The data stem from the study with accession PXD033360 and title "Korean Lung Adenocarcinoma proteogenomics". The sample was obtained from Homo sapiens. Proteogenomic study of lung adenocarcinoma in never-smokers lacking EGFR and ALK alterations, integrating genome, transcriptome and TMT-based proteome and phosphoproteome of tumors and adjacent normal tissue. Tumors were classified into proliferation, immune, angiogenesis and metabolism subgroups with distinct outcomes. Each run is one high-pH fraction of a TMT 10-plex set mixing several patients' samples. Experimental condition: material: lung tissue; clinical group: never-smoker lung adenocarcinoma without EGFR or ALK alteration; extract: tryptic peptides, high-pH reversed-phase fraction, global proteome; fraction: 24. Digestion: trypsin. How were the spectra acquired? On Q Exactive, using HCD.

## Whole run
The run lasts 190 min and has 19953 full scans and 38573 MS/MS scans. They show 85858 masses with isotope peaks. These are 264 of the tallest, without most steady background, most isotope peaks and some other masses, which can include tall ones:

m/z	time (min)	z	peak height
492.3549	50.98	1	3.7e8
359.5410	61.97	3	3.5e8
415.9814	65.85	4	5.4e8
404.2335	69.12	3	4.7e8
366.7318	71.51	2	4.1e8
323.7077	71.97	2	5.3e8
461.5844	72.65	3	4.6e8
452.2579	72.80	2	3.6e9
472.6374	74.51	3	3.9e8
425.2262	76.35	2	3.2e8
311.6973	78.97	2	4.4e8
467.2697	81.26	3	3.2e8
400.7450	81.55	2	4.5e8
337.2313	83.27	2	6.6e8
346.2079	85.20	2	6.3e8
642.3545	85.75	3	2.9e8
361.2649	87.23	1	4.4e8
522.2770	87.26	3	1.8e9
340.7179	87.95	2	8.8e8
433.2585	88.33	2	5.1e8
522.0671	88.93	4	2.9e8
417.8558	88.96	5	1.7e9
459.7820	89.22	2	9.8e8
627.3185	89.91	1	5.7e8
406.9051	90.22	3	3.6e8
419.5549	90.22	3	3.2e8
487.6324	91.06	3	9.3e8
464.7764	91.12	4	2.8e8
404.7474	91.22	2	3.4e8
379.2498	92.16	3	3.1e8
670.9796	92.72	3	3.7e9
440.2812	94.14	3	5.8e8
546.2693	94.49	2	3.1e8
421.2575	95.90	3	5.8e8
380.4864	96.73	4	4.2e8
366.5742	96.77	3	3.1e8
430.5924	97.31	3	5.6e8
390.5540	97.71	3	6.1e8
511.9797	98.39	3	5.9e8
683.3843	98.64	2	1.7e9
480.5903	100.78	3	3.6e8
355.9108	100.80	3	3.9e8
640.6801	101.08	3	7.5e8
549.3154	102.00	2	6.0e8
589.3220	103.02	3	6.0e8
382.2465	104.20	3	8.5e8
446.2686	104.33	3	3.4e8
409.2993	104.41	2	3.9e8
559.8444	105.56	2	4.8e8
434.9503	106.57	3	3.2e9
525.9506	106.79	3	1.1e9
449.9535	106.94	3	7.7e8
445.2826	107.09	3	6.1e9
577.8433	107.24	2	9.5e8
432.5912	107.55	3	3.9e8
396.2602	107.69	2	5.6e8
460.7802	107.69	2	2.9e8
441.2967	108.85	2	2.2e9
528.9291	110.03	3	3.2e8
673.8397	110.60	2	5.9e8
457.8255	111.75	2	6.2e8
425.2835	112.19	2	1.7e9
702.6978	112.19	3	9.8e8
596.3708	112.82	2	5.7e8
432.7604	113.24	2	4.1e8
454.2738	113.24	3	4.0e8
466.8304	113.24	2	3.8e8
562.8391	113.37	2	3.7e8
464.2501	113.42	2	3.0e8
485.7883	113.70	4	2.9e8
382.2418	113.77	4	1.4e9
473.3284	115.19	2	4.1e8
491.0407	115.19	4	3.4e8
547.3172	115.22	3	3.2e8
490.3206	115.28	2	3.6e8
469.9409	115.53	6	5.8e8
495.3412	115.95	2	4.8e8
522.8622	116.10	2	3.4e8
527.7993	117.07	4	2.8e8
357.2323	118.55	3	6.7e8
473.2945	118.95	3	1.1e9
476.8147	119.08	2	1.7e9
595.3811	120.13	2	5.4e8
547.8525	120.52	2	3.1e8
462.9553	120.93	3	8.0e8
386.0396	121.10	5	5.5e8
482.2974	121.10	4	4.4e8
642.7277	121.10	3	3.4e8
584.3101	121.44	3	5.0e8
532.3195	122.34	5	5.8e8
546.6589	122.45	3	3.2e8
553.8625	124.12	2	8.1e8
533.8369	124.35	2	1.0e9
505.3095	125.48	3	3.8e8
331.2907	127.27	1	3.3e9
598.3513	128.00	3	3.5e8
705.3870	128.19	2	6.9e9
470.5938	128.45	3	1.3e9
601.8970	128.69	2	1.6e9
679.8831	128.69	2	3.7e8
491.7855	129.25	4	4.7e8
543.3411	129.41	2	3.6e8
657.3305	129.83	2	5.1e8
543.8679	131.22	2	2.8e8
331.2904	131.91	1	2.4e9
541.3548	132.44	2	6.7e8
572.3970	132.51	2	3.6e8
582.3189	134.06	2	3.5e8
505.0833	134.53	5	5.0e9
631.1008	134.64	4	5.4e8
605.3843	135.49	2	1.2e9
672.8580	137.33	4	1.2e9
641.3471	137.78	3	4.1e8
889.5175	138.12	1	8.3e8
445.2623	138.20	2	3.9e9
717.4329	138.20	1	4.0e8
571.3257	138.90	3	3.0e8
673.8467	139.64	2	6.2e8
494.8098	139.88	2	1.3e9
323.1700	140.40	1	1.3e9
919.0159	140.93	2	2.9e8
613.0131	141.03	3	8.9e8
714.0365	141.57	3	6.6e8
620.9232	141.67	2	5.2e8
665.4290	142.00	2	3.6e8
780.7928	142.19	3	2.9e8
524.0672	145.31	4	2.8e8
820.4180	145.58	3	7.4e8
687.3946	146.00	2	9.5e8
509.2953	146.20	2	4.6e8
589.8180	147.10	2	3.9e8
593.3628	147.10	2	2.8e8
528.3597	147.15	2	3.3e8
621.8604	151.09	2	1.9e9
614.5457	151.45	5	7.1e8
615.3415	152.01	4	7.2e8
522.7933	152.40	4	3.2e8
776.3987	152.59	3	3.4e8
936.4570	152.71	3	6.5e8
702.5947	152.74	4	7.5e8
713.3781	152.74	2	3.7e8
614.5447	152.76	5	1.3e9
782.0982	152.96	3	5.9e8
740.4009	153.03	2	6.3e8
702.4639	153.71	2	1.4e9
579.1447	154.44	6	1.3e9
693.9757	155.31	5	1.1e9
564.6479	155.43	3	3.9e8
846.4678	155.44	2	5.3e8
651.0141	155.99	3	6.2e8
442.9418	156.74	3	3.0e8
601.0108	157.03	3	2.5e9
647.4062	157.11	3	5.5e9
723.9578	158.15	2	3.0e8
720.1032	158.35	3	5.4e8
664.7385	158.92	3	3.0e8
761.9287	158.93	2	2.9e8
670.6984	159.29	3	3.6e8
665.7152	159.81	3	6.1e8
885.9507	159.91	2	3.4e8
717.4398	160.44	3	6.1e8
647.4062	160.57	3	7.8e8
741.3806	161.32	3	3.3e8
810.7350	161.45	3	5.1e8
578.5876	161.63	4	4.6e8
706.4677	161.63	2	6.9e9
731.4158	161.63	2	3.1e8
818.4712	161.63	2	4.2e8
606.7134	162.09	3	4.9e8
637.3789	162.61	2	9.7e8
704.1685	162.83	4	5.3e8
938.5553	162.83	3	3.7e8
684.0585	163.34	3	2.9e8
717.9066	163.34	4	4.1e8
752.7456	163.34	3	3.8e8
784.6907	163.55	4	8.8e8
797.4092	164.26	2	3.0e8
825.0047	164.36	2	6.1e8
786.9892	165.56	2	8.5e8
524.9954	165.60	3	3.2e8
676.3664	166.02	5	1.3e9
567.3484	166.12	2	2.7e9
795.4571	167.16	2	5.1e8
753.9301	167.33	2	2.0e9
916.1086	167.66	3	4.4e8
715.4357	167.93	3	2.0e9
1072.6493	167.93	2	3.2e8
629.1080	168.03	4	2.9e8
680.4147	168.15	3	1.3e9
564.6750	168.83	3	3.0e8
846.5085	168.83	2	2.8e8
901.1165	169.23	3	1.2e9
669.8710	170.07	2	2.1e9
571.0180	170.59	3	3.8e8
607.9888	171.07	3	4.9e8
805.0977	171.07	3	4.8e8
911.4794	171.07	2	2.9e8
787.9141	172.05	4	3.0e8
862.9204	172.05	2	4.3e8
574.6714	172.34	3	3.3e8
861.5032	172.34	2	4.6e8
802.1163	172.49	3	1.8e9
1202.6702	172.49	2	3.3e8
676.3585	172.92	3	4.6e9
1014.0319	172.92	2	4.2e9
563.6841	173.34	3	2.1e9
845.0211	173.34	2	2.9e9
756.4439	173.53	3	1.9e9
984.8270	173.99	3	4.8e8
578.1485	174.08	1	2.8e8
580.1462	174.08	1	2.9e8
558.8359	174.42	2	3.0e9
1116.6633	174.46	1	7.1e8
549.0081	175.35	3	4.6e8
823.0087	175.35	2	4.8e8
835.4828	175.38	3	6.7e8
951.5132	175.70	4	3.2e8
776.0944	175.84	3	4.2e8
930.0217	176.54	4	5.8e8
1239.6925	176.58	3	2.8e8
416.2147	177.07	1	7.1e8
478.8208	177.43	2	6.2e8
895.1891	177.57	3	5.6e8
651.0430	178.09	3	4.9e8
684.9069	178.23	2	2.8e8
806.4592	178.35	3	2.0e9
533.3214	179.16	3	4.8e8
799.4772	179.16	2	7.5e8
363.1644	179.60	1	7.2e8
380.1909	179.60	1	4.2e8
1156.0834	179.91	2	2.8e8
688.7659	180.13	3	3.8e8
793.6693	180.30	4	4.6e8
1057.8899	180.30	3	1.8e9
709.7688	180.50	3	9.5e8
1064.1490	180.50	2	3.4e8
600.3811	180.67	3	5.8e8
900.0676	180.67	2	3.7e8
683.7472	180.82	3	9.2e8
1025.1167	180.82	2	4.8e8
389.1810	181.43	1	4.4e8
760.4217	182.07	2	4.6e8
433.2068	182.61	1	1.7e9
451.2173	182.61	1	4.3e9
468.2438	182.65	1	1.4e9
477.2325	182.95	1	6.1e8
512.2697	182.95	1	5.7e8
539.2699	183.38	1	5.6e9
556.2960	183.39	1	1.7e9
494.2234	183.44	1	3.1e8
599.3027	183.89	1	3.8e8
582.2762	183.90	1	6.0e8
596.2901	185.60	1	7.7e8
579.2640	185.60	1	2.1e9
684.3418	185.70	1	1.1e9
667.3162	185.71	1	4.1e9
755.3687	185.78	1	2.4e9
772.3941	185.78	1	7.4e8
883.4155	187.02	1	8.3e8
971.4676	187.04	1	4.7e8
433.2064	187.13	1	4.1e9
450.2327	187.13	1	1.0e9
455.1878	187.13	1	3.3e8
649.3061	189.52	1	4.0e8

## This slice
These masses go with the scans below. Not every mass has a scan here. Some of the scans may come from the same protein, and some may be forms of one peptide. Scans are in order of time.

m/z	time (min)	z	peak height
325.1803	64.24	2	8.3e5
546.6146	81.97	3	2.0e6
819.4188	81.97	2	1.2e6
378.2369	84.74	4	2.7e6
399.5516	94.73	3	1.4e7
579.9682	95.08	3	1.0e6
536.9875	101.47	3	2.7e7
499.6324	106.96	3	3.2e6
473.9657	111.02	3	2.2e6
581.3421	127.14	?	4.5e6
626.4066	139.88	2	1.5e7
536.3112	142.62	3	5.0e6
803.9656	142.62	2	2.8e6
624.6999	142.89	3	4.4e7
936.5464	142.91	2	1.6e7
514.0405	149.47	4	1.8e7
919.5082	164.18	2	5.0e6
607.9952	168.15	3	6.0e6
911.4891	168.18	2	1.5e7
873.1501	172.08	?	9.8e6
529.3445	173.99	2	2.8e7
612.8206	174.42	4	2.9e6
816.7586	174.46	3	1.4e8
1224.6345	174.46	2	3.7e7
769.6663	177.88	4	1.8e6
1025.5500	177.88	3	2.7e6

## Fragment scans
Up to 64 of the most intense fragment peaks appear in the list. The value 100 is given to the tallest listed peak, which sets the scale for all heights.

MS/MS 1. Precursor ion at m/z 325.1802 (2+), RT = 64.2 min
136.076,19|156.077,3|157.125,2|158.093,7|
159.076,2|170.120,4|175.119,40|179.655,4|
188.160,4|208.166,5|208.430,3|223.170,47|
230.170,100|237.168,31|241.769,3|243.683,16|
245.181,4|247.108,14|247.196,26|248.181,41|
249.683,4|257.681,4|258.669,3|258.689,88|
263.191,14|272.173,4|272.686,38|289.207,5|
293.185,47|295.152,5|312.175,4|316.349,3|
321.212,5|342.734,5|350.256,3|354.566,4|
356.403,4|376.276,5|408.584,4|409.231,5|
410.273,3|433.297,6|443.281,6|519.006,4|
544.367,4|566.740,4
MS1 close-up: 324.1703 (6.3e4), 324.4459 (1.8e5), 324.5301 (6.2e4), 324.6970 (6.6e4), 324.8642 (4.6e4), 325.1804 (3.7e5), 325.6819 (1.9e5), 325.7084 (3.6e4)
Peptide call: no confident match

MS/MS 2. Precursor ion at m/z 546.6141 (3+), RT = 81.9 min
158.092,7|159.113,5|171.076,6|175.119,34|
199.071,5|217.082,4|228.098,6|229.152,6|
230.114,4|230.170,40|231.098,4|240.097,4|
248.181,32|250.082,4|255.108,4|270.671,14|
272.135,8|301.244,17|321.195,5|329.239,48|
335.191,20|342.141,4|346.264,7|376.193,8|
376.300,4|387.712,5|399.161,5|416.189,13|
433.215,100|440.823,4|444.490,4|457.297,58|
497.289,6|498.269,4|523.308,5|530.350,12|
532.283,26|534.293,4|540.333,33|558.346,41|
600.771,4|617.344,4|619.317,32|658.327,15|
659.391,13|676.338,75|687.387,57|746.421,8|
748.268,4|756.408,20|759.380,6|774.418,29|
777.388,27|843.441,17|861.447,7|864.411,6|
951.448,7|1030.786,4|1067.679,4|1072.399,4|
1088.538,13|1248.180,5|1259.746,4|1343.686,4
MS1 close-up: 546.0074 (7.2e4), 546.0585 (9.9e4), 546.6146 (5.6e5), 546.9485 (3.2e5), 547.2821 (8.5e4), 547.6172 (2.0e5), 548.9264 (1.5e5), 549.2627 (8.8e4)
Peptide call: [TMT6plex]-VQTESSTGSVGSNR (confidence 0.99)
Labelled peaks: y4 at 433.215, y7 at 676.338, b2 at 457.297, b4 at 687.387, b1 at 329.239, b3 at 558.346, tag ion at 230.170, y1 at 175.119, b3-H2O at 540.333, y6 at 619.317, b5 at 774.418, y8 at 777.388, y5 at 532.283, b5-H2O at 756.408, b6-H2O at 843.441, a1 at 301.244, y7-H2O at 658.327, b9-H2O at 1088.538, y4-NH3 at 416.189, a4 at 659.391, a3 at 530.350, a5 at 746.421, y3 at 376.193, y2-NH3 at 272.135, y1-NH3 at 158.092, y10 at 951.448, b6 at 861.447, y8-H2O at 759.380, y9 at 864.411, ES-H2O internal at 199.071, QT internal at 230.114, TE internal at 231.098, ES internal at 217.082

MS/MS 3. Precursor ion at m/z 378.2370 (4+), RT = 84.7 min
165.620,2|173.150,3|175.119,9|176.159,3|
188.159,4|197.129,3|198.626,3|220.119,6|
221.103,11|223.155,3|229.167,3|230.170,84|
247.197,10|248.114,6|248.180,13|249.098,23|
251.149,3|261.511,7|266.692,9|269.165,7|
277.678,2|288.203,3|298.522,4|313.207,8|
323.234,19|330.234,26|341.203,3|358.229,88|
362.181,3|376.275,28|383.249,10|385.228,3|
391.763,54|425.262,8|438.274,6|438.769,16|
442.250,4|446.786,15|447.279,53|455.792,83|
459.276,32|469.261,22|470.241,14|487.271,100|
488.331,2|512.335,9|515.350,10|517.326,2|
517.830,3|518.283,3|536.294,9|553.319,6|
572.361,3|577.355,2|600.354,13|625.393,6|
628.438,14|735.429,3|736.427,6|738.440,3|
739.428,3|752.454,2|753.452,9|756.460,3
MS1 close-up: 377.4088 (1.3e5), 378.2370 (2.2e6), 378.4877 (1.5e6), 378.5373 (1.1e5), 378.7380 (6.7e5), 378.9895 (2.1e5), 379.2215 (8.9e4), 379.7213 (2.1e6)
Peptide call: [TMT6plex]-QEIQHLRK[TMT6plex] (confidence 0.99)
Labelled peaks: b2 at 487.271, b1 at 358.229, tag ion at 230.170, y5^2+ at 455.792, y4^2+ at 391.763, y5-NH3^2+ at 447.279, a2 at 459.276, y1 at 376.275, a1 at 330.234, b2-H2O at 469.261, y3^2+ at 323.234, b2-NH3 at 470.241, y3-NH3 at 628.438, b3 at 600.354, y2-NH3 at 515.350, y4-NH3^2+ at 383.249, y6^2+ at 512.335, y2^2+ at 266.692, y4^3+ at 261.511, HL-CO internal at 223.155, a3 at 572.361, HL internal at 251.149

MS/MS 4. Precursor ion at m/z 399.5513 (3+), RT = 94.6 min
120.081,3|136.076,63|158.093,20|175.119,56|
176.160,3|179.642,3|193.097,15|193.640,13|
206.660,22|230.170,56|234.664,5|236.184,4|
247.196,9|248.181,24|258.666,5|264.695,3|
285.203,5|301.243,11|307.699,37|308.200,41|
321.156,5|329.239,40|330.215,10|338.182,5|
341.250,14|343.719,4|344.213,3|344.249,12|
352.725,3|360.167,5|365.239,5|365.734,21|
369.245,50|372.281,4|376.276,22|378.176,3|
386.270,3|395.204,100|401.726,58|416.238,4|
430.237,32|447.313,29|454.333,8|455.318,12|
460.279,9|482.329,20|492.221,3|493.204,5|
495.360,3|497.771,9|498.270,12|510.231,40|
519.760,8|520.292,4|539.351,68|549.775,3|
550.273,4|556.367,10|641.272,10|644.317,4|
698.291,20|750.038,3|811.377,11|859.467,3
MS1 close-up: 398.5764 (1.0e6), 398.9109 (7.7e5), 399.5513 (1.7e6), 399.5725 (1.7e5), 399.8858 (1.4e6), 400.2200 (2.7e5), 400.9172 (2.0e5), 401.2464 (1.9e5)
Peptide call: [TMT6plex]-RLGMDGYR (confidence 0.99)
Labelled peaks: y3 at 395.204, b3-NH3 at 539.351, imm. Y at 136.076, b5^2+ at 401.726, tag ion at 230.170, y1 at 175.119, y4 at 510.231, b6^2+ at 430.237, b2-NH3 at 482.329, y1-NH3 at 158.093, y6 at 698.291, b1^2+ at 193.640, y7 at 811.377, y5 at 641.272, y2-NH3 at 321.156, y2 at 338.182, y4-NH3 at 493.204, b6 at 859.467, y3-NH3 at 378.176, b1 at 386.270, y4-H2O at 492.221, b4^2+ at 344.213

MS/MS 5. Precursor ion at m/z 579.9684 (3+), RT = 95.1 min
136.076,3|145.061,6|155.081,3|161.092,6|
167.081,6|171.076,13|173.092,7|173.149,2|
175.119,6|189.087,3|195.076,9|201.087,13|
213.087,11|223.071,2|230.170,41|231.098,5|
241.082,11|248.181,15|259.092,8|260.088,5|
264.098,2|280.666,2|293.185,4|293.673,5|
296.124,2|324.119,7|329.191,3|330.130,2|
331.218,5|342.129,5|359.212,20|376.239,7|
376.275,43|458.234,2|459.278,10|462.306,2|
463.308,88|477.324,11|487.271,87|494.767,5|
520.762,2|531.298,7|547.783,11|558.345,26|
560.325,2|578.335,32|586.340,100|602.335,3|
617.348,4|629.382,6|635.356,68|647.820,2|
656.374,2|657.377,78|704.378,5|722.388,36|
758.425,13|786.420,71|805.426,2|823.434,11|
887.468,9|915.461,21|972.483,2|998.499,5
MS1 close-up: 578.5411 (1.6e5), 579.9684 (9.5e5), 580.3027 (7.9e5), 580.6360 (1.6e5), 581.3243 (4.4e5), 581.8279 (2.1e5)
Peptide call: [TMT6plex]-EQVAEETSGDSK[TMT6plex] (confidence 0.99)
Labelled peaks: b3 at 586.340, y2 at 463.308, b2 at 487.271, b4 at 657.377, b5 at 786.420, y4 at 635.356, y1 at 376.275, tag ion at 230.170, y5 at 722.388, y3 at 578.335, a3 at 558.345, b6 at 915.461, b1 at 359.212, AE internal at 201.087, a5 at 758.425, TS-H2O internal at 171.076, y6 at 823.434, ET-H2O internal at 213.087, EE-H2O internal at 241.082, a2 at 459.278, a6 at 887.468, EE internal at 259.092, AE-CO internal at 173.092, SG internal at 145.061, TS-CO internal at 161.092, a4 at 629.382, SGD internal at 260.088, a1 at 331.218, ET internal at 231.098, b7-H2O at 998.499, y5-H2O at 704.378, y4-H2O at 617.348, TS internal at 189.087, y3-H2O at 560.325, y6-H2O at 805.426, AEE internal at 330.130, y3-H2O^2+ at 280.666

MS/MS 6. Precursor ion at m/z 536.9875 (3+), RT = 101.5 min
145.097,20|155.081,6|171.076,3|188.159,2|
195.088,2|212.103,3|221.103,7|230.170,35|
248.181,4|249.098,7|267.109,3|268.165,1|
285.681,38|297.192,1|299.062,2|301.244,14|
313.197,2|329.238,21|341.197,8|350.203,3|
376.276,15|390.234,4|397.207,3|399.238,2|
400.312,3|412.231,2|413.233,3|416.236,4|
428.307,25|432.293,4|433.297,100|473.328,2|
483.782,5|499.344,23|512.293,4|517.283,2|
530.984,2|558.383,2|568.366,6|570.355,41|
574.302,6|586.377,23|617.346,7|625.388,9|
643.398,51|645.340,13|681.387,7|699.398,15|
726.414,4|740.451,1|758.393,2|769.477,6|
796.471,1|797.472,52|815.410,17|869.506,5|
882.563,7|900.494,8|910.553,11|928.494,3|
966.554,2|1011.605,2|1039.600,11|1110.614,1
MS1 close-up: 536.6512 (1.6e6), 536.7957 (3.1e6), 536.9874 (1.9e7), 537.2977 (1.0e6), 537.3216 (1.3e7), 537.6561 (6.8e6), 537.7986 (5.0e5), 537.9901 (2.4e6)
Peptide call: [TMT6plex]-VVASGPGLEHGK[TMT6plex] (confidence 0.99)
Labelled peaks: y2 at 433.297, b7 at 797.472, b5 at 643.398, y3 at 570.355, y3^2+ at 285.681, tag ion at 230.170, b2 at 428.307, b4 at 586.377, b3 at 499.344, b1 at 329.238, y4 at 699.398, y1 at 376.276, a1 at 301.244, b9 at 1039.600, b8 at 910.553, b5-H2O at 625.388, y4-H2O^2+ at 341.197, a8 at 882.563, EH-H2O internal at 249.098, y4-H2O at 681.387, b11^2+ at 617.346, b4-H2O at 568.366, GP internal at 155.081, a7 at 769.477, y7^2+ at 483.782, y6 at 869.506, y8^2+ at 512.293, EH internal at 267.109, a2 at 400.312, PGLE internal at 397.207, y4^2+ at 350.203, GPG internal at 212.103, a9 at 1011.605, p-H2O^3+ at 530.984, a4 at 558.383, HG internal at 195.088, y7 at 966.554, b6 at 740.451, y9 at 1110.614, PGL internal at 268.165

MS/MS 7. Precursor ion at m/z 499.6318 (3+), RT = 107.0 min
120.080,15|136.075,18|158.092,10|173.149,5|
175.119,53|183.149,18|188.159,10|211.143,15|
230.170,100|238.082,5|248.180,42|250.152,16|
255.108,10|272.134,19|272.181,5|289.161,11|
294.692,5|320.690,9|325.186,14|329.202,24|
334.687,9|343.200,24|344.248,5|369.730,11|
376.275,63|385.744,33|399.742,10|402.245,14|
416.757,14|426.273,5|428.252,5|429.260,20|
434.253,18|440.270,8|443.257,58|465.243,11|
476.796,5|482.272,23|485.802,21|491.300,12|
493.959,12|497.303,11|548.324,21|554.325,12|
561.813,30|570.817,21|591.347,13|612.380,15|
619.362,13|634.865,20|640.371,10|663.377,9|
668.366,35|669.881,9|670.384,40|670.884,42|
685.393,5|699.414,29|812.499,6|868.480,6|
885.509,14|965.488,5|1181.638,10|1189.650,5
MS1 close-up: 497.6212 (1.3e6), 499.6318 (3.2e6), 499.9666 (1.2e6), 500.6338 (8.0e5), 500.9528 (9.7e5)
Peptide call: [TMT6plex]-RQGNLSLPLNR (confidence 0.99)
Labelled peaks: tag ion at 230.170, b6^2+ at 443.257, y1 at 175.119, b4-NH3 at 668.366, y6 at 699.414, b4^2+ at 343.200, y4-NH3 at 482.272, b8^2+ at 548.324, y2-NH3 at 272.134, b6-H2O^2+ at 434.253, y4^2+ at 250.152, y5 at 612.380, y3 at 402.245, PLN internal at 325.186, b6 at 885.509, p-NH3^3+ at 493.959, b3-NH3 at 554.325, b2-NH3 at 497.303, y2 at 289.161, b5^2+ at 399.742, y1-NH3 at 158.092, b4-NH3^2+ at 334.687, y7 at 812.499, b6-NH3 at 868.480, b4 at 685.393, NLSL internal at 428.252

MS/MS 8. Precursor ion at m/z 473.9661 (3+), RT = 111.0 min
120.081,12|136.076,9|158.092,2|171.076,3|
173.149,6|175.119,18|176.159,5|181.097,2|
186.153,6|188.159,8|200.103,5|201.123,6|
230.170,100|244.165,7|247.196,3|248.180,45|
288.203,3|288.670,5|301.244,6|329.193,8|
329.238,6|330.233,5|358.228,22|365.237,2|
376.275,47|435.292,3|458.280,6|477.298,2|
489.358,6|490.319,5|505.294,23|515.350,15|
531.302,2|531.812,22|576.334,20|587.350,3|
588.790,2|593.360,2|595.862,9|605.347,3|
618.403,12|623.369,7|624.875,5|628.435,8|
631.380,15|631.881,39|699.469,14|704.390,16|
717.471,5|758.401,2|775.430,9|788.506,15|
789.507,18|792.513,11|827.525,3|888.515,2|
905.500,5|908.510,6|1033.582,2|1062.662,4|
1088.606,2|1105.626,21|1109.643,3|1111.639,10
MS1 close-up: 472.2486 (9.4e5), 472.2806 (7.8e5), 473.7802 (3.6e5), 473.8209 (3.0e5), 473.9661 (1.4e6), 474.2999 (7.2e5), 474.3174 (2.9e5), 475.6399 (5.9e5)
Peptide call: [TMT6plex]-QFAQALRK[TMT6plex] (confidence 0.99)
Labelled peaks: tag ion at 230.170, y1 at 376.275, b2 at 505.294, b1 at 358.228, b3 at 576.334, b4 at 704.390, y2-NH3 at 515.350, y4-NH3 at 699.469, imm. F at 120.081, b5 at 775.430, y3-NH3 at 628.435, a1 at 330.233, y7 at 1062.662, y5-NH3 at 827.525, b6 at 888.515, a2 at 477.298, b5-NH3 at 758.401

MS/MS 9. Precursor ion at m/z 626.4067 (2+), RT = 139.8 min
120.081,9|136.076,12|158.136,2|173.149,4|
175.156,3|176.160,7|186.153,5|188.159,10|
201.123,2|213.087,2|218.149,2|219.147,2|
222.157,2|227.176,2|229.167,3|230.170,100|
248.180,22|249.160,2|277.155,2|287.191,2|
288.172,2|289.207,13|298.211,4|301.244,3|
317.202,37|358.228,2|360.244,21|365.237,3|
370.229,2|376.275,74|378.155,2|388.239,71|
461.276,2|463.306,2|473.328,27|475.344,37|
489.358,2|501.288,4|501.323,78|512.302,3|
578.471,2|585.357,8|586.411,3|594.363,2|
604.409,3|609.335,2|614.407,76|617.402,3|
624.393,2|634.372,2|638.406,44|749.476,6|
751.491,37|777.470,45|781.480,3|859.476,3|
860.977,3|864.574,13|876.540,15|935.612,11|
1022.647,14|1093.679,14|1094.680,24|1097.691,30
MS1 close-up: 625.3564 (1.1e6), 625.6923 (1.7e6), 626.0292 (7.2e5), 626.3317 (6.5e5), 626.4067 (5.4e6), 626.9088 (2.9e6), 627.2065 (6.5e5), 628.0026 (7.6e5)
Peptide call: [TMT6plex]-SAILYVK[TMT6plex] (confidence 0.99)
Labelled peaks: tag ion at 230.170, b3 at 501.323, b4 at 614.407, y1 at 376.275, b2 at 388.239, b5 at 777.470, y3 at 638.406, b1 at 317.202, y2 at 475.344, y4 at 751.491, a3 at 473.328, a2 at 360.244, b6 at 876.540, y5 at 864.574, a1 at 289.207, imm. Y at 136.076, y6 at 935.612, a5 at 749.476, AIL internal at 298.211, p-H2O^2+ at 617.402, a4 at 586.411, LY-CO internal at 249.160, b2-H2O at 370.229, LY internal at 277.155, IL internal at 227.176, AILY internal at 461.276

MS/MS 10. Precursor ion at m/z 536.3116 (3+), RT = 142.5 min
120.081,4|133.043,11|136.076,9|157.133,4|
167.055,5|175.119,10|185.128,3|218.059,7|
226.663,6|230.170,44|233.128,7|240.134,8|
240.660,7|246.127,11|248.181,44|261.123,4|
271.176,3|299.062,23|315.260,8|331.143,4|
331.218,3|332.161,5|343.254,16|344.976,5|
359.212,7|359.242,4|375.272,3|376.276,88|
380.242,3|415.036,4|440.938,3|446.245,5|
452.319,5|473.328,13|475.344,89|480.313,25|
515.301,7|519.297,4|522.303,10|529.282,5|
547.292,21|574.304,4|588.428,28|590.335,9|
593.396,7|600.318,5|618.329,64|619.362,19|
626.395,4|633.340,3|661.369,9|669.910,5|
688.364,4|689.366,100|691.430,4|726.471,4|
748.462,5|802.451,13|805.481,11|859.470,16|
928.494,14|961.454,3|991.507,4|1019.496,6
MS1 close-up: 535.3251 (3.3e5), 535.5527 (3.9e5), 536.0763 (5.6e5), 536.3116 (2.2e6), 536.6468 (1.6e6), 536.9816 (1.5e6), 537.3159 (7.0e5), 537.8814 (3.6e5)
Peptide call: [TMT6plex]-ESTAALGC[Carbamidomethyl]LVK[TMT6plex] (confidence 0.99)
Labelled peaks: b5 at 689.366, y2 at 475.344, y1 at 376.276, b4 at 618.329, tag ion at 230.170, y3 at 588.428, b3 at 547.292, b7 at 859.470, b6 at 802.451, imm. C(cam) at 133.043, y5 at 805.481, a4 at 590.335, a5 at 661.369, b1 at 359.212, GC[Carbamidomethyl] internal at 218.059, b8 at 1019.496, b2 at 446.245, b3-H2O at 529.282, b4-H2O at 600.318, y4 at 748.462, LGC[Carbamidomethyl] internal at 331.143, AL-CO internal at 157.133, a8 at 991.507, a3 at 519.297, a1 at 331.218, AL internal at 185.128

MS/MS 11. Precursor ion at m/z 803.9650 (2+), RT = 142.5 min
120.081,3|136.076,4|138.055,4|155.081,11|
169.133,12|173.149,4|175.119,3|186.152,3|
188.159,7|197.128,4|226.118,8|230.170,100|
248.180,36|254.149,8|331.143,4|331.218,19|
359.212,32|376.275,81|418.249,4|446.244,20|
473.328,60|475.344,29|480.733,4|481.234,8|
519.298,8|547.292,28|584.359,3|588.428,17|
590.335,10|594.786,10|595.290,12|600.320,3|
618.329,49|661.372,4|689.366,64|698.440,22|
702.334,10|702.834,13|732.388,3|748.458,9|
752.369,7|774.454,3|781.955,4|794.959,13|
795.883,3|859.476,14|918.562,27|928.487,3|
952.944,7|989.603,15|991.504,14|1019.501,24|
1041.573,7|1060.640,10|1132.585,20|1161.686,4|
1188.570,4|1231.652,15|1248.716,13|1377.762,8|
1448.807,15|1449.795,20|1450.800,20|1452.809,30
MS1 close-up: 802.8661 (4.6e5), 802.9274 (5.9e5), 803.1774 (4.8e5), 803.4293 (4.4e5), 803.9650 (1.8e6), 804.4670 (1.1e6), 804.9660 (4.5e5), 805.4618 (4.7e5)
The same neutral mass as scan 10, at another charge and at about the same time. The peaks in common include scan 10's b4, b5, b7, b8, y1, y2, y3 and y4.
Peptide call: [TMT6plex]-ESTAALGC[Carbamidomethyl]LVK[TMT6plex] (confidence 0.99)
Labelled peaks: tag ion at 230.170, y1 at 376.275, b5 at 689.366, b4 at 618.329, b1 at 359.212, y2 at 475.344, b3 at 547.292, y6 at 918.562, b8 at 1019.501, b2 at 446.244, b9 at 1132.585, a1 at 331.218, y3 at 588.428, y7 at 989.603, b10 at 1231.652, a8 at 991.504, b7 at 859.476, p-H2O^2+ at 794.959, y10 at 1248.716, a4 at 590.335, y8 at 1060.640, y4 at 748.458, a3 at 519.298, LGC[Carbamidomethyl] internal at 331.143, a5 at 661.372, y9 at 1161.686, a2 at 418.249, b4-H2O at 600.320

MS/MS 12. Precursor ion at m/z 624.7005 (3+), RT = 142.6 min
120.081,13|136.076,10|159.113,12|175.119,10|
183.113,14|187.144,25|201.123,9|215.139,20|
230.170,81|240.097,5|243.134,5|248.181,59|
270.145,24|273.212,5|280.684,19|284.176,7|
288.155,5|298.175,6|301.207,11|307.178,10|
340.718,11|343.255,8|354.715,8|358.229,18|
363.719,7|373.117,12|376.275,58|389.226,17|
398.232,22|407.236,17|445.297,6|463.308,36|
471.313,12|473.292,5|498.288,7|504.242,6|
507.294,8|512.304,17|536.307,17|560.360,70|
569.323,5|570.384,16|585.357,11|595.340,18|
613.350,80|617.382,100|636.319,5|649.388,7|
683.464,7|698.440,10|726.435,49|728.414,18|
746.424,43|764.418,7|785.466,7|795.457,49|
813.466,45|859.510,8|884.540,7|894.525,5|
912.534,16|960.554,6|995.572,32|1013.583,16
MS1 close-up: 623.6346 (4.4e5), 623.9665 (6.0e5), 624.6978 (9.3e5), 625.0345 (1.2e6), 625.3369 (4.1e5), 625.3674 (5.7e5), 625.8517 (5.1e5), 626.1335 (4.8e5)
Peptide call: [TMT6plex]-AGPGTLSVTIEGPSK[TMT6plex] (confidence 0.99)
Labelled peaks: y4 at 617.382, tag ion at 230.170, b5 at 613.350, y3 at 560.360, y1 at 376.275, b6 at 726.435, b7-H2O at 795.457, b7 at 813.466, y5 at 746.424, y2 at 463.308, b9-H2O at 995.572, TL-CO internal at 187.144, SVT-H2O internal at 270.145, TL internal at 215.139, y3^2+ at 280.684, y5-H2O at 728.414, b5-H2O at 595.340, b2 at 358.229, b4 at 512.304, b9 at 1013.583, b8 at 912.534, LS-H2O internal at 183.113, b1 at 301.207, a5 at 585.357, a6 at 698.440, LS internal at 201.123, y6 at 859.510, a8 at 884.540, a7 at 785.466, y7 at 960.554, y2-H2O at 445.297, a1 at 273.212, b8-H2O at 894.525, IE internal at 243.134, SVT internal at 288.155

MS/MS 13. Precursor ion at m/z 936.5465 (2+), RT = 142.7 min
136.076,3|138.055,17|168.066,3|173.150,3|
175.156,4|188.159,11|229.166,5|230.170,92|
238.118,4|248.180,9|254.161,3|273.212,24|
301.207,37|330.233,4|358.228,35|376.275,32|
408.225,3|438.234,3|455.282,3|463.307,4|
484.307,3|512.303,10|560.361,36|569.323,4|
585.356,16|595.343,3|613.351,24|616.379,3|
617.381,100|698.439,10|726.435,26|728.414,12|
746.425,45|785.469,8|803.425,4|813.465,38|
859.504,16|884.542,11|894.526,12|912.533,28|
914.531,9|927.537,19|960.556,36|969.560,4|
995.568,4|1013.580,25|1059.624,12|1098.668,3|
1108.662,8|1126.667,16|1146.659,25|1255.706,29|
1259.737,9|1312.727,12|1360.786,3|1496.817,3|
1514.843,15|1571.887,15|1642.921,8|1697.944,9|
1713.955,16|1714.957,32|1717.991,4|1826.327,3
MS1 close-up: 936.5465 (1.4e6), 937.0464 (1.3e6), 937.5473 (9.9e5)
The same neutral mass as scan 12, at another charge and at about the same time. Shared peaks include that scan's b9, y1, y2, y3, y4, y5, y6 and y7.
Peptide call: [TMT6plex]-AGPGTLSVTIEGPSK[TMT6plex] (confidence 0.99)
Labelled peaks: y4 at 617.381, tag ion at 230.170, y5 at 746.425, b7 at 813.465, b1 at 301.207, y3 at 560.361, y7 at 960.556, b2 at 358.228, y1 at 376.275, b11 at 1255.706, b8 at 912.533, b6 at 726.435, b9 at 1013.580, y9 at 1146.659, b5 at 613.351, a1 at 273.212, p-H2O^2+ at 927.537, y6 at 859.504, b10 at 1126.667, a5 at 585.356, y14 at 1571.887, b12 at 1312.727, y5-H2O at 728.414, y8 at 1059.624, b8-H2O at 894.526, a8 at 884.542, b4 at 512.303, a6 at 698.439, y10 at 1259.737, a7 at 785.469, b10-H2O at 1108.662, a2 at 330.233, b9-H2O at 995.568, y2 at 463.307, b5-H2O at 595.343, a10 at 1098.668, b14 at 1496.817, y11 at 1360.786, b3 at 455.282, a4 at 484.307

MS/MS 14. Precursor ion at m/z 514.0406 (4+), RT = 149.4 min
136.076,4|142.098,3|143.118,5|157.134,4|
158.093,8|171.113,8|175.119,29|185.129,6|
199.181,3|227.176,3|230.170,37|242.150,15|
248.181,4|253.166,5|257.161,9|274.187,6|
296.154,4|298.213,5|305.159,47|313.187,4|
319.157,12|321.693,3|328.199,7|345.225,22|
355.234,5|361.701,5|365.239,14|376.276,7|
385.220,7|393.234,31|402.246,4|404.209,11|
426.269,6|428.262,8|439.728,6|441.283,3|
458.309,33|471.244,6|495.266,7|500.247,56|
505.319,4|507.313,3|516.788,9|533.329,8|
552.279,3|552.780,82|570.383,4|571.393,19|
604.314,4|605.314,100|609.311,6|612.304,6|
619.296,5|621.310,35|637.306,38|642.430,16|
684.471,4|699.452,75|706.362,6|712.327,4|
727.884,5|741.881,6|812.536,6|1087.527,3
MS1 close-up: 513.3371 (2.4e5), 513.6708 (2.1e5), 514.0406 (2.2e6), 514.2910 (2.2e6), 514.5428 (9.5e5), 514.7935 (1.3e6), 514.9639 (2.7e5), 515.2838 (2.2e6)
Peptide call: [TMT6plex]-YPDIRDDHIGALLAVR (confidence 0.99)
Labelled peaks: b3 at 605.314, b7^2+ at 552.780, y7 at 699.452, DIRD internal at 500.247, tag ion at 230.170, b8^2+ at 621.310, y4 at 458.309, b1 at 393.234, y1 at 175.119, y3 at 345.225, y5 at 571.393, y6 at 642.430, IGA internal at 242.150, a1 at 365.239, y2-NH3 at 257.161, y1-NH3 at 158.093, IG internal at 171.113, b6^2+ at 495.266, y3-NH3 at 328.199, DIR internal at 385.220, AL internal at 185.129, b8-H2O^2+ at 612.304, y8 at 812.536, b10^2+ at 706.362, b11^2+ at 741.881, b10^3+ at 471.244, y2 at 274.187, IG-CO internal at 143.118, IGAL internal at 355.234, ALL internal at 298.213, PDIRDD internal at 712.327, AL-CO internal at 157.134, imm. Y at 136.076, y4-NH3 at 441.283, LL internal at 227.176, LL-CO internal at 199.181, b7-NH3 at 1087.527

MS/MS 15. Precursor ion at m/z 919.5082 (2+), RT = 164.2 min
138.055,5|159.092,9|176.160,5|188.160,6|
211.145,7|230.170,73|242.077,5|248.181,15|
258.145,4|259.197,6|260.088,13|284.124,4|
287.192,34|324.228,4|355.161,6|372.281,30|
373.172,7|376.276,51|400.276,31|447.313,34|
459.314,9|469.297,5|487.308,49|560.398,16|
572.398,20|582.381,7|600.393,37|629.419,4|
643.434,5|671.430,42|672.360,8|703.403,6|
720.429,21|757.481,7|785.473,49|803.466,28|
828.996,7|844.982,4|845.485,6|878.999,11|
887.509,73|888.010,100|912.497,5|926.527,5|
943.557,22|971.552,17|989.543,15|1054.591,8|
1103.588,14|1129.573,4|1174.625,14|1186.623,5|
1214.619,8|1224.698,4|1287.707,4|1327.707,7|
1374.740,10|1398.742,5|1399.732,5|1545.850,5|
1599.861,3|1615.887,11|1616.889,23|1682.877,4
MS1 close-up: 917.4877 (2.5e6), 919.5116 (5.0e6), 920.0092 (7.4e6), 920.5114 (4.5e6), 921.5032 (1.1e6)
Peptide call: [TMT6plex]-GISLANWM[Oxidation]C[Carbamidomethyl]LAK[TMT6plex] (confidence 0.99)
Labelled peaks: p-CH4SO^2+ isotope at 888.010, tag ion at 230.170, p-CH4SO^2+ at 887.509, y1 at 376.276, b6 at 785.473, b3 at 487.308, b5 at 671.430, b4 at 600.393, y2 at 447.313, b1 at 287.192, b2 at 400.276, a2 at 372.281, y5-CH4SO at 803.466, a7 at 943.557, y4 at 720.429, a4 at 572.398, b7 at 971.552, y3 at 560.398, y6-CH4SO at 989.543, y7-CH4SO at 1103.588, y8-CH4SO at 1174.625, y10-CH4SO at 1374.740, a3 at 459.314, imm. W at 159.092, b9-CH4SO at 1214.619, b8-CH4SO at 1054.591, b4-H2O at 582.381, a6 at 757.481, b10-CH4SO at 1327.707, y4-NH3 at 703.403, a1 at 259.197, b3-H2O at 469.297, a5 at 643.434, b11-CH4SO at 1398.742, y9-CH4SO at 1287.707

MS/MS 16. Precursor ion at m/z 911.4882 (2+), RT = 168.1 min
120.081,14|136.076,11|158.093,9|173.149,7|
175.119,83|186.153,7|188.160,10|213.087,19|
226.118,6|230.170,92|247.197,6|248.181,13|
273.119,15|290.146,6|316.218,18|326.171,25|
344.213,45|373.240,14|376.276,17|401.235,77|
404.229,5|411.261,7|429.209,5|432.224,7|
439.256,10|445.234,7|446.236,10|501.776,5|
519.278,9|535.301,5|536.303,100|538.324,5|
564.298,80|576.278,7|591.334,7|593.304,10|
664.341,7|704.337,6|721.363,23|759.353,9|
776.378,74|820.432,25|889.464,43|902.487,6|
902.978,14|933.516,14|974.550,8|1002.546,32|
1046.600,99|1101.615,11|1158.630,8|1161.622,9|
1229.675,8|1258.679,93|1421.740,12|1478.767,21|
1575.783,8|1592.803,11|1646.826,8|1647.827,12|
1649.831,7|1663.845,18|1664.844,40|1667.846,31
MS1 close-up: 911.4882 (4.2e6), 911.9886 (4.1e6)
Peptide call: [TMT6plex]-NGYPDLIVGAFGVDR (confidence 0.99)
Labelled peaks: a3 at 536.303, y10 at 1046.600, y12 at 1258.679, tag ion at 230.170, y1 at 175.119, b3 at 564.298, b2 at 401.235, b5 at 776.378, b1 at 344.213, b6 at 889.464, b7 at 1002.546, PDL internal at 326.171, y8 at 820.432, y7 at 721.363, y14 at 1478.767, PD internal at 213.087, a1 at 316.218, y2-NH3 at 273.119, p-NH3^2+ at 902.978, imm. F at 120.081, a2 at 373.240, y9 at 933.516, y13 at 1421.740, imm. Y at 136.076, b8 at 1101.615, PDLI internal at 439.256, y4 at 446.236, y5 at 593.304, y11 at 1161.622, y1-NH3 at 158.093, b5-NH3 at 759.353, b10 at 1229.675, a7 at 974.550, b9 at 1158.630, y6 at 664.341, y5-NH3 at 576.278, y7-NH3 at 704.337, p-H2O^2+ at 902.487, y2 at 290.146, y4-NH3 at 429.209, PDLIV internal at 538.324

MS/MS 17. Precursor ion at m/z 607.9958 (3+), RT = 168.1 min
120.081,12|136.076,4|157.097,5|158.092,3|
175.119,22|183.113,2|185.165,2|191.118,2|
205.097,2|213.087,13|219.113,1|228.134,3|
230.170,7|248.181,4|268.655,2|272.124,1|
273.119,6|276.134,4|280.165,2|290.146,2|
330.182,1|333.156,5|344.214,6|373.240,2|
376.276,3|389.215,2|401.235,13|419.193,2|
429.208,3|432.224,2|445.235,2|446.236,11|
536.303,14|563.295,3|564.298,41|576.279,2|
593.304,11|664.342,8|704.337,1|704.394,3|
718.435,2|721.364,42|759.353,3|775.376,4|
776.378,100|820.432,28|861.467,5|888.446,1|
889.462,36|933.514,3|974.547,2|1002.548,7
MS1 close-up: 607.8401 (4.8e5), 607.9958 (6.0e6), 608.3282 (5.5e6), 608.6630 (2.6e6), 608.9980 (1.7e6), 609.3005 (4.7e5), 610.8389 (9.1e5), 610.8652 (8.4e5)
Same neutral mass as scan 16, at another charge and at about the same time. Recurring here: that scan's y1, y2, y4, y5, y6, y7, y8 and y9.
Peptide call: [TMT6plex]-NGYPDLIVGAFGVDR (confidence 0.99)
Labelled peaks: b5 at 776.378, y7 at 721.364, b3 at 564.298, b6 at 889.462, y8 at 820.432, y1 at 175.119, a3 at 536.303, b2 at 401.235, PD internal at 213.087, imm. F at 120.081, y5 at 593.304, y4 at 446.236, y6 at 664.342, b7 at 1002.548, tag ion at 230.170, b1 at 344.214, y2-NH3 at 273.119, a6 at 861.467, VG internal at 157.097, GAFG internal at 333.156, imm. Y at 136.076, GAF internal at 276.134, y9 at 933.514, y4-NH3 at 429.208, b5-NH3 at 759.353, VGA internal at 228.134, y1-NH3 at 158.092, y5-NH3 at 576.279, y3 at 389.215, y2 at 290.146, FGVD internal at 419.193, FG internal at 205.097, AF-CO internal at 191.118, a2 at 373.240, a7 at 974.547, y7-NH3 at 704.337, AF internal at 219.113, GVD internal at 272.124

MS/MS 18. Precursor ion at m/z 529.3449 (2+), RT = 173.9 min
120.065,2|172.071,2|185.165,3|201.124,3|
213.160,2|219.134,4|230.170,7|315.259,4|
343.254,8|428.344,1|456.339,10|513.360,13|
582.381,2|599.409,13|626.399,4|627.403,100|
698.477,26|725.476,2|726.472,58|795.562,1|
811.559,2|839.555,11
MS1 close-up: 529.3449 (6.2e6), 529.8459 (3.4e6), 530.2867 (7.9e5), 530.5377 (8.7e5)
Peptide call: [TMT6plex]-LLGNVLVT (confidence 0.99)
Labelled peaks: b4 at 627.403, b5 at 726.472, a5 at 698.477, a4 at 599.409, b3 at 513.360, b6 at 839.555, b2 at 456.339, b1 at 343.254, tag ion at 230.170, y2 at 219.134, a1 at 315.259, VL-CO internal at 185.165, y2-H2O at 201.124, a6 at 811.559, y1 at 120.065, GN internal at 172.071, VL internal at 213.160, a2 at 428.344

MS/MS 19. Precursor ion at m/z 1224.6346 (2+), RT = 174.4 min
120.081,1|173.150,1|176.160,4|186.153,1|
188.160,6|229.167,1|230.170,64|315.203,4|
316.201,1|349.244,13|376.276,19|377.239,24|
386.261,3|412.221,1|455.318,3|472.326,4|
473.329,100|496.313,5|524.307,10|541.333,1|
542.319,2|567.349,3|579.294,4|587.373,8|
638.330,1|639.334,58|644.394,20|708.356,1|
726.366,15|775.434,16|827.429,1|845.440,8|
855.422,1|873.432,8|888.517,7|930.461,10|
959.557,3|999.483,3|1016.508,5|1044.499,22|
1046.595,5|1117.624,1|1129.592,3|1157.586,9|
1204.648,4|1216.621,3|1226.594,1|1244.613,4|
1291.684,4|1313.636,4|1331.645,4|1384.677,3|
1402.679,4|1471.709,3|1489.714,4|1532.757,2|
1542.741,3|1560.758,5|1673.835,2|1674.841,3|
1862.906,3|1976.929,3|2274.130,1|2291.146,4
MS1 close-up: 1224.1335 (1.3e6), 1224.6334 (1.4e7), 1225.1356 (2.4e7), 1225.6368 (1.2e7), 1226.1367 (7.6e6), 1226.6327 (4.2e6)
Peptide call: [TMT6plex]-FFDSFGNLSSASAIMGNPK[TMT6plex] (confidence 0.99)
Labelled peaks: y2 at 473.329, tag ion at 230.170, b3 at 639.334, b1 at 377.239, b7 at 1044.499, y4 at 644.394, y1 at 376.276, y5 at 775.434, b4 at 726.366, a1 at 349.244, b6 at 930.461, b2 at 524.307, b8 at 1157.586, y3 at 587.373, b5 at 873.432, a5 at 845.440, y6 at 888.517, b13 at 1560.758, y8 at 1046.595, a2 at 496.313, a7 at 1016.508, b9 at 1244.613, b12 at 1489.714, y11 at 1291.684, b11 at 1402.679, b10-H2O at 1313.636, b10 at 1331.645, y10 at 1204.648, b11-H2O at 1384.677, y7 at 959.557, y2-H2O at 455.318, a9 at 1216.621, a8 at 1129.592, b13-H2O at 1542.741, b12-H2O at 1471.709, b14 isotope at 1674.841, a13 at 1532.757, b14 at 1673.835, imm. F at 120.081, y9 at 1117.624, b4-H2O at 708.356, b5-H2O at 855.422, b9-H2O at 1226.594

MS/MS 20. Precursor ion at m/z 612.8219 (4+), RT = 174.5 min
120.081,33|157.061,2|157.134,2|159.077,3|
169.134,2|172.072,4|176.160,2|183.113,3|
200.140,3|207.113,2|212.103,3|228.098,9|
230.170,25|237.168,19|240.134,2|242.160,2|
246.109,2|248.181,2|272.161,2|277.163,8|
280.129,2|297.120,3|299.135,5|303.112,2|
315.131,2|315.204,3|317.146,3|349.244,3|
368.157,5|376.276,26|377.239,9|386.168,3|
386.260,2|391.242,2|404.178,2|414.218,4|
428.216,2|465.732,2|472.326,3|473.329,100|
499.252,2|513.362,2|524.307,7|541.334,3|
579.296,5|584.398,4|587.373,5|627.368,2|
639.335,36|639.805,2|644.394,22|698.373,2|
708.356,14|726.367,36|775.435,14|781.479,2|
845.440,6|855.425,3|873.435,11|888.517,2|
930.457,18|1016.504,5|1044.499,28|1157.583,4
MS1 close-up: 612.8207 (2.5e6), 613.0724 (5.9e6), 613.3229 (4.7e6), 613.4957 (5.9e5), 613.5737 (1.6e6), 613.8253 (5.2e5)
Same neutral mass as scan 19, at another charge and at about the same time. The peaks in common include scan 19's b7, b8, y1, y2, y3, y4, y5 and y6.
Peptide call: [TMT6plex]-FFDSFGNLSSASAIMGNPK[TMT6plex] (confidence 0.99)
Labelled peaks: y2 at 473.329, b3 at 639.335, b4 at 726.367, imm. F at 120.081, b7 at 1044.499, y1 at 376.276, tag ion at 230.170, y4 at 644.394, y2^2+ at 237.168, b6 at 930.457, b4-H2O at 708.356, y5 at 775.435, b5 at 873.435, SSA-H2O internal at 228.098, b1 at 377.239, b2 at 524.307, a5 at 845.440, a7 at 1016.504, y3 at 587.373, GN internal at 172.072, b8 at 1157.583, a1 at 349.244, b5-H2O at 855.425, SA internal at 159.077, NP internal at 212.103, SASA internal at 317.146, y6 at 888.517, a4 at 698.373, y4-NH3 at 627.368, SSA internal at 246.109, MGN internal at 303.112, SAI internal at 272.161

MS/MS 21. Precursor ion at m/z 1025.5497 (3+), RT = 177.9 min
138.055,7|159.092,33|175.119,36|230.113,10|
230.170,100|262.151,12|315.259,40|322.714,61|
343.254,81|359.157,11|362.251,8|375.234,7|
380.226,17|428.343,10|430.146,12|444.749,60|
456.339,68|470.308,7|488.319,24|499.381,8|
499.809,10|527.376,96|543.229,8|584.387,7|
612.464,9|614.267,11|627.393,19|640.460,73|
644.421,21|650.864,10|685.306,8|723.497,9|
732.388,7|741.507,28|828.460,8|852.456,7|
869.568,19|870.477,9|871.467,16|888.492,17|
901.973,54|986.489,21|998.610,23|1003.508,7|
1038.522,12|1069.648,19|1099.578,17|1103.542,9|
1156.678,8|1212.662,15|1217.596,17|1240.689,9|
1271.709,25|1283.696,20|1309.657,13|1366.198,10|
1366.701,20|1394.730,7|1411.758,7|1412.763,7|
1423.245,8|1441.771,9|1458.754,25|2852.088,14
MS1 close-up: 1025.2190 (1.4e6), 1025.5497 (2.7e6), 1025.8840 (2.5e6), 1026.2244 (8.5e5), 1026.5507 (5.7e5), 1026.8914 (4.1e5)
Peptide call: [TMT6plex]-LLAITQEASDTSWQALIDEDRLLSR at M+1 (confidence 0.99)
Labelled peaks: tag ion at 230.170, b3 at 527.376, b1 at 343.254, b4 at 640.460, b2 at 456.339, y5^2+ at 322.714, y7^2+ at 444.749, y15^2+ at 901.973, a1 at 315.259, y1 at 175.119, imm. W at 159.092, b5 at 741.507, b10 at 1271.709, y4 at 488.319, b7 at 998.610, y8-NH3 at 986.489, y5 at 644.421, y11-NH3 at 1283.696, y24^2+ isotope at 1366.701, b8 at 1069.648, y5-NH3 at 627.393, b6 at 869.568, y7 at 888.492, y6^2+ at 380.226, y9-NH3 at 1099.578, y21^2+ at 1217.596, y7-NH3 at 871.467, y10-NH3 at 1212.662, y23^2+ at 1309.657, y18^2+ at 1038.522, y2 at 262.151, TQE internal at 359.157, TQ internal at 230.113, a2 at 428.343, y11^2+ at 650.864, y24^2+ at 1366.198, b5-H2O at 723.497, y7-H2O at 870.477, a4 at 612.464, b12-H2O at 1441.771, b9 at 1156.678, a3 at 499.381, y12-NH3 isotope at 1412.763, y3 at 375.234, y12-NH3 at 1411.758, y4-H2O at 470.308

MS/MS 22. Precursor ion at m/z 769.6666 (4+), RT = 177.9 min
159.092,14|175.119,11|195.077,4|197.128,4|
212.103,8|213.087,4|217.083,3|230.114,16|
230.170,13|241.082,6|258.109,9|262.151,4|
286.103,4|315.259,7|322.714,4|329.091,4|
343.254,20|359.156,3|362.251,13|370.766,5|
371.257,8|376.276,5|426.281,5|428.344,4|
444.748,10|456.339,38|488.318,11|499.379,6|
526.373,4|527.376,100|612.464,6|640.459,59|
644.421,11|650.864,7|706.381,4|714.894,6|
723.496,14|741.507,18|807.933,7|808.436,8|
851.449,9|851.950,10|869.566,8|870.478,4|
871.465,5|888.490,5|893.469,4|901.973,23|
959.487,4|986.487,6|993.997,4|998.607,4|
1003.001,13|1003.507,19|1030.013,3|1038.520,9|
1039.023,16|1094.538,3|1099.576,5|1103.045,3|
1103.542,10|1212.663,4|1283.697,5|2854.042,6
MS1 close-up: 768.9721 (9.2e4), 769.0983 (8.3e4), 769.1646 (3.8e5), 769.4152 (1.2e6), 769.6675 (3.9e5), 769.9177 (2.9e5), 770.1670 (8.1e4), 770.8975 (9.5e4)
Peptide call: [TMT6plex]-LLAITQEASDTSWQALIDEDRLLSR at M+2 (confidence 0.99)
Labelled peaks: b3 at 527.376, b4 at 640.459, b2 at 456.339, y15^2+ at 901.973, b1 at 343.254, y17^2+ isotope at 1003.507, b5 at 741.507, TQ internal at 230.114, y18^2+ isotope at 1039.023, b5-H2O at 723.496, imm. W at 159.092, y17^2+ at 1003.001, tag ion at 230.170, y1 at 175.119, y5 at 644.421, y4 at 488.318, y14^2+ isotope at 851.950, y7^2+ at 444.748, y19^2+ isotope at 1103.542, y18^2+ at 1038.520, y14^2+ at 851.449, QE internal at 258.109, TQ-H2O internal at 212.103, y13^2+ isotope at 808.436, b6 at 869.566, a1 at 315.259, y13^2+ at 807.933, y11^2+ at 650.864, a4 at 612.464, y8-NH3 at 986.487, y12^2+ at 714.894, a3 at 499.379, y7 at 888.490, y9-NH3 at 1099.576, y7-NH3 at 871.465, y11-NH3 at 1283.697, y10-NH3 at 1212.663, y7-H2O at 870.478, a2 at 428.344, y12-NH3^2+ at 706.381, y16^2+ at 959.487, y2 at 262.151, b7 at 998.607, y5^2+ at 322.714, y15-NH3^2+ at 893.469, y17-H2O^2+ at 993.997, TQE internal at 359.156, y19-NH3^2+ at 1094.538, DT internal at 217.083, y18-NH3^2+ at 1030.013, y19^2+ at 1103.045

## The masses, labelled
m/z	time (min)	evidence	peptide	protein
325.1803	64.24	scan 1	no label	-
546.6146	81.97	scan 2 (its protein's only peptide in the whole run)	[TMT6plex]-VQTESSTGSVGSNR	PELO (rests on one peptide)
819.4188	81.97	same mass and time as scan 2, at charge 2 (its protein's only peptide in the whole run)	[TMT6plex]-VQTESSTGSVGSNR	PELO (rests on one peptide)
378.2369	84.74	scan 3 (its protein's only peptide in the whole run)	[TMT6plex]-QEIQHLRK[TMT6plex]	SLMAP (rests on one peptide)
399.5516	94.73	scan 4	[TMT6plex]-RLGMDGYR	LYZ
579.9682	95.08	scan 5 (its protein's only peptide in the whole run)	[TMT6plex]-EQVAEETSGDSK[TMT6plex]	RFC1 (rests on one peptide)
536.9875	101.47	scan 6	[TMT6plex]-VVASGPGLEHGK[TMT6plex]	FLNB
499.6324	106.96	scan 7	[TMT6plex]-RQGNLSLPLNR	NADK2
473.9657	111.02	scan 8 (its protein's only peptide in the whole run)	[TMT6plex]-QFAQALRK[TMT6plex]	PFKFB2 (rests on one peptide)
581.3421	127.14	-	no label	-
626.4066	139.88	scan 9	[TMT6plex]-SAILYVK[TMT6plex]	ITGAV
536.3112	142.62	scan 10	[TMT6plex]-ESTAALGC[Carbamidomethyl]LVK[TMT6plex]	IGHG4 (or a close relative)
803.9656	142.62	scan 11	[TMT6plex]-ESTAALGC[Carbamidomethyl]LVK[TMT6plex]	IGHG4 (or a close relative)
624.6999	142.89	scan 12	[TMT6plex]-AGPGTLSVTIEGPSK[TMT6plex]	FLNB
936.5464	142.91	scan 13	[TMT6plex]-AGPGTLSVTIEGPSK[TMT6plex]	FLNB
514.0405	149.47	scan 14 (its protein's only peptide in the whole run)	[TMT6plex]-YPDIRDDHIGALLAVR	EXOC3 (rests on one peptide)
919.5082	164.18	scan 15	[TMT6plex]-GISLANWM[Oxidation]C[Carbamidomethyl]LAK[TMT6plex]	LYZ
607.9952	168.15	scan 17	[TMT6plex]-NGYPDLIVGAFGVDR	ITGAV
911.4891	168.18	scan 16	[TMT6plex]-NGYPDLIVGAFGVDR	ITGAV
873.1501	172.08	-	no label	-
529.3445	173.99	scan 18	[TMT6plex]-LLGNVLVT	HBG2 (or a close relative)
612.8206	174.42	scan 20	[TMT6plex]-FFDSFGNLSSASAIMGNPK[TMT6plex]	HBG2 (or a close relative)
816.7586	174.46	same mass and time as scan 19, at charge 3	[TMT6plex]-FFDSFGNLSSASAIMGNPK[TMT6plex]	HBG2 (or a close relative)
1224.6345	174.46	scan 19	[TMT6plex]-FFDSFGNLSSASAIMGNPK[TMT6plex]	HBG2 (or a close relative)
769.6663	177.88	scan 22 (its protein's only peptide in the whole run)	[TMT6plex]-LLAITQEASDTSWQALIDEDRLLSR at M+2	SLMAP (rests on one peptide)
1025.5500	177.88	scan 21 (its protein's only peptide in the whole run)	[TMT6plex]-LLAITQEASDTSWQALIDEDRLLSR at M+1	SLMAP (rests on one peptide)

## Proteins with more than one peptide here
- Scans 3, 21 and 22: 2 peptides of Sarcolemmal membrane-associated protein (SLMAP, Q14BN4). These scans cover residues 192-216 and 497-504 of its 828 residues.
- Scans 4 and 15: 2 peptides of Lysozyme C (LYZ, P61626). These scans cover residues 32-51 of its 148 residues.
- Scans 6, 12 and 13: 2 peptides of Filamin-B (FLNB, O75369). These scans cover residues 1136-1147 and 2412-2426 of its 2602 residues.
- Scans 9, 16 and 17: 2 peptides of Integrin alpha-V (ITGAV, P06756). These scans cover residues 447-461 and 924-930 of its 1048 residues.
- Scans 18, 19 and 20: 2 peptides of Hemoglobin subunit gamma-2 (HBG2, P69892). These scans cover residues 42-60 and 106-113 of its 147 residues. Each could also come from a close relative.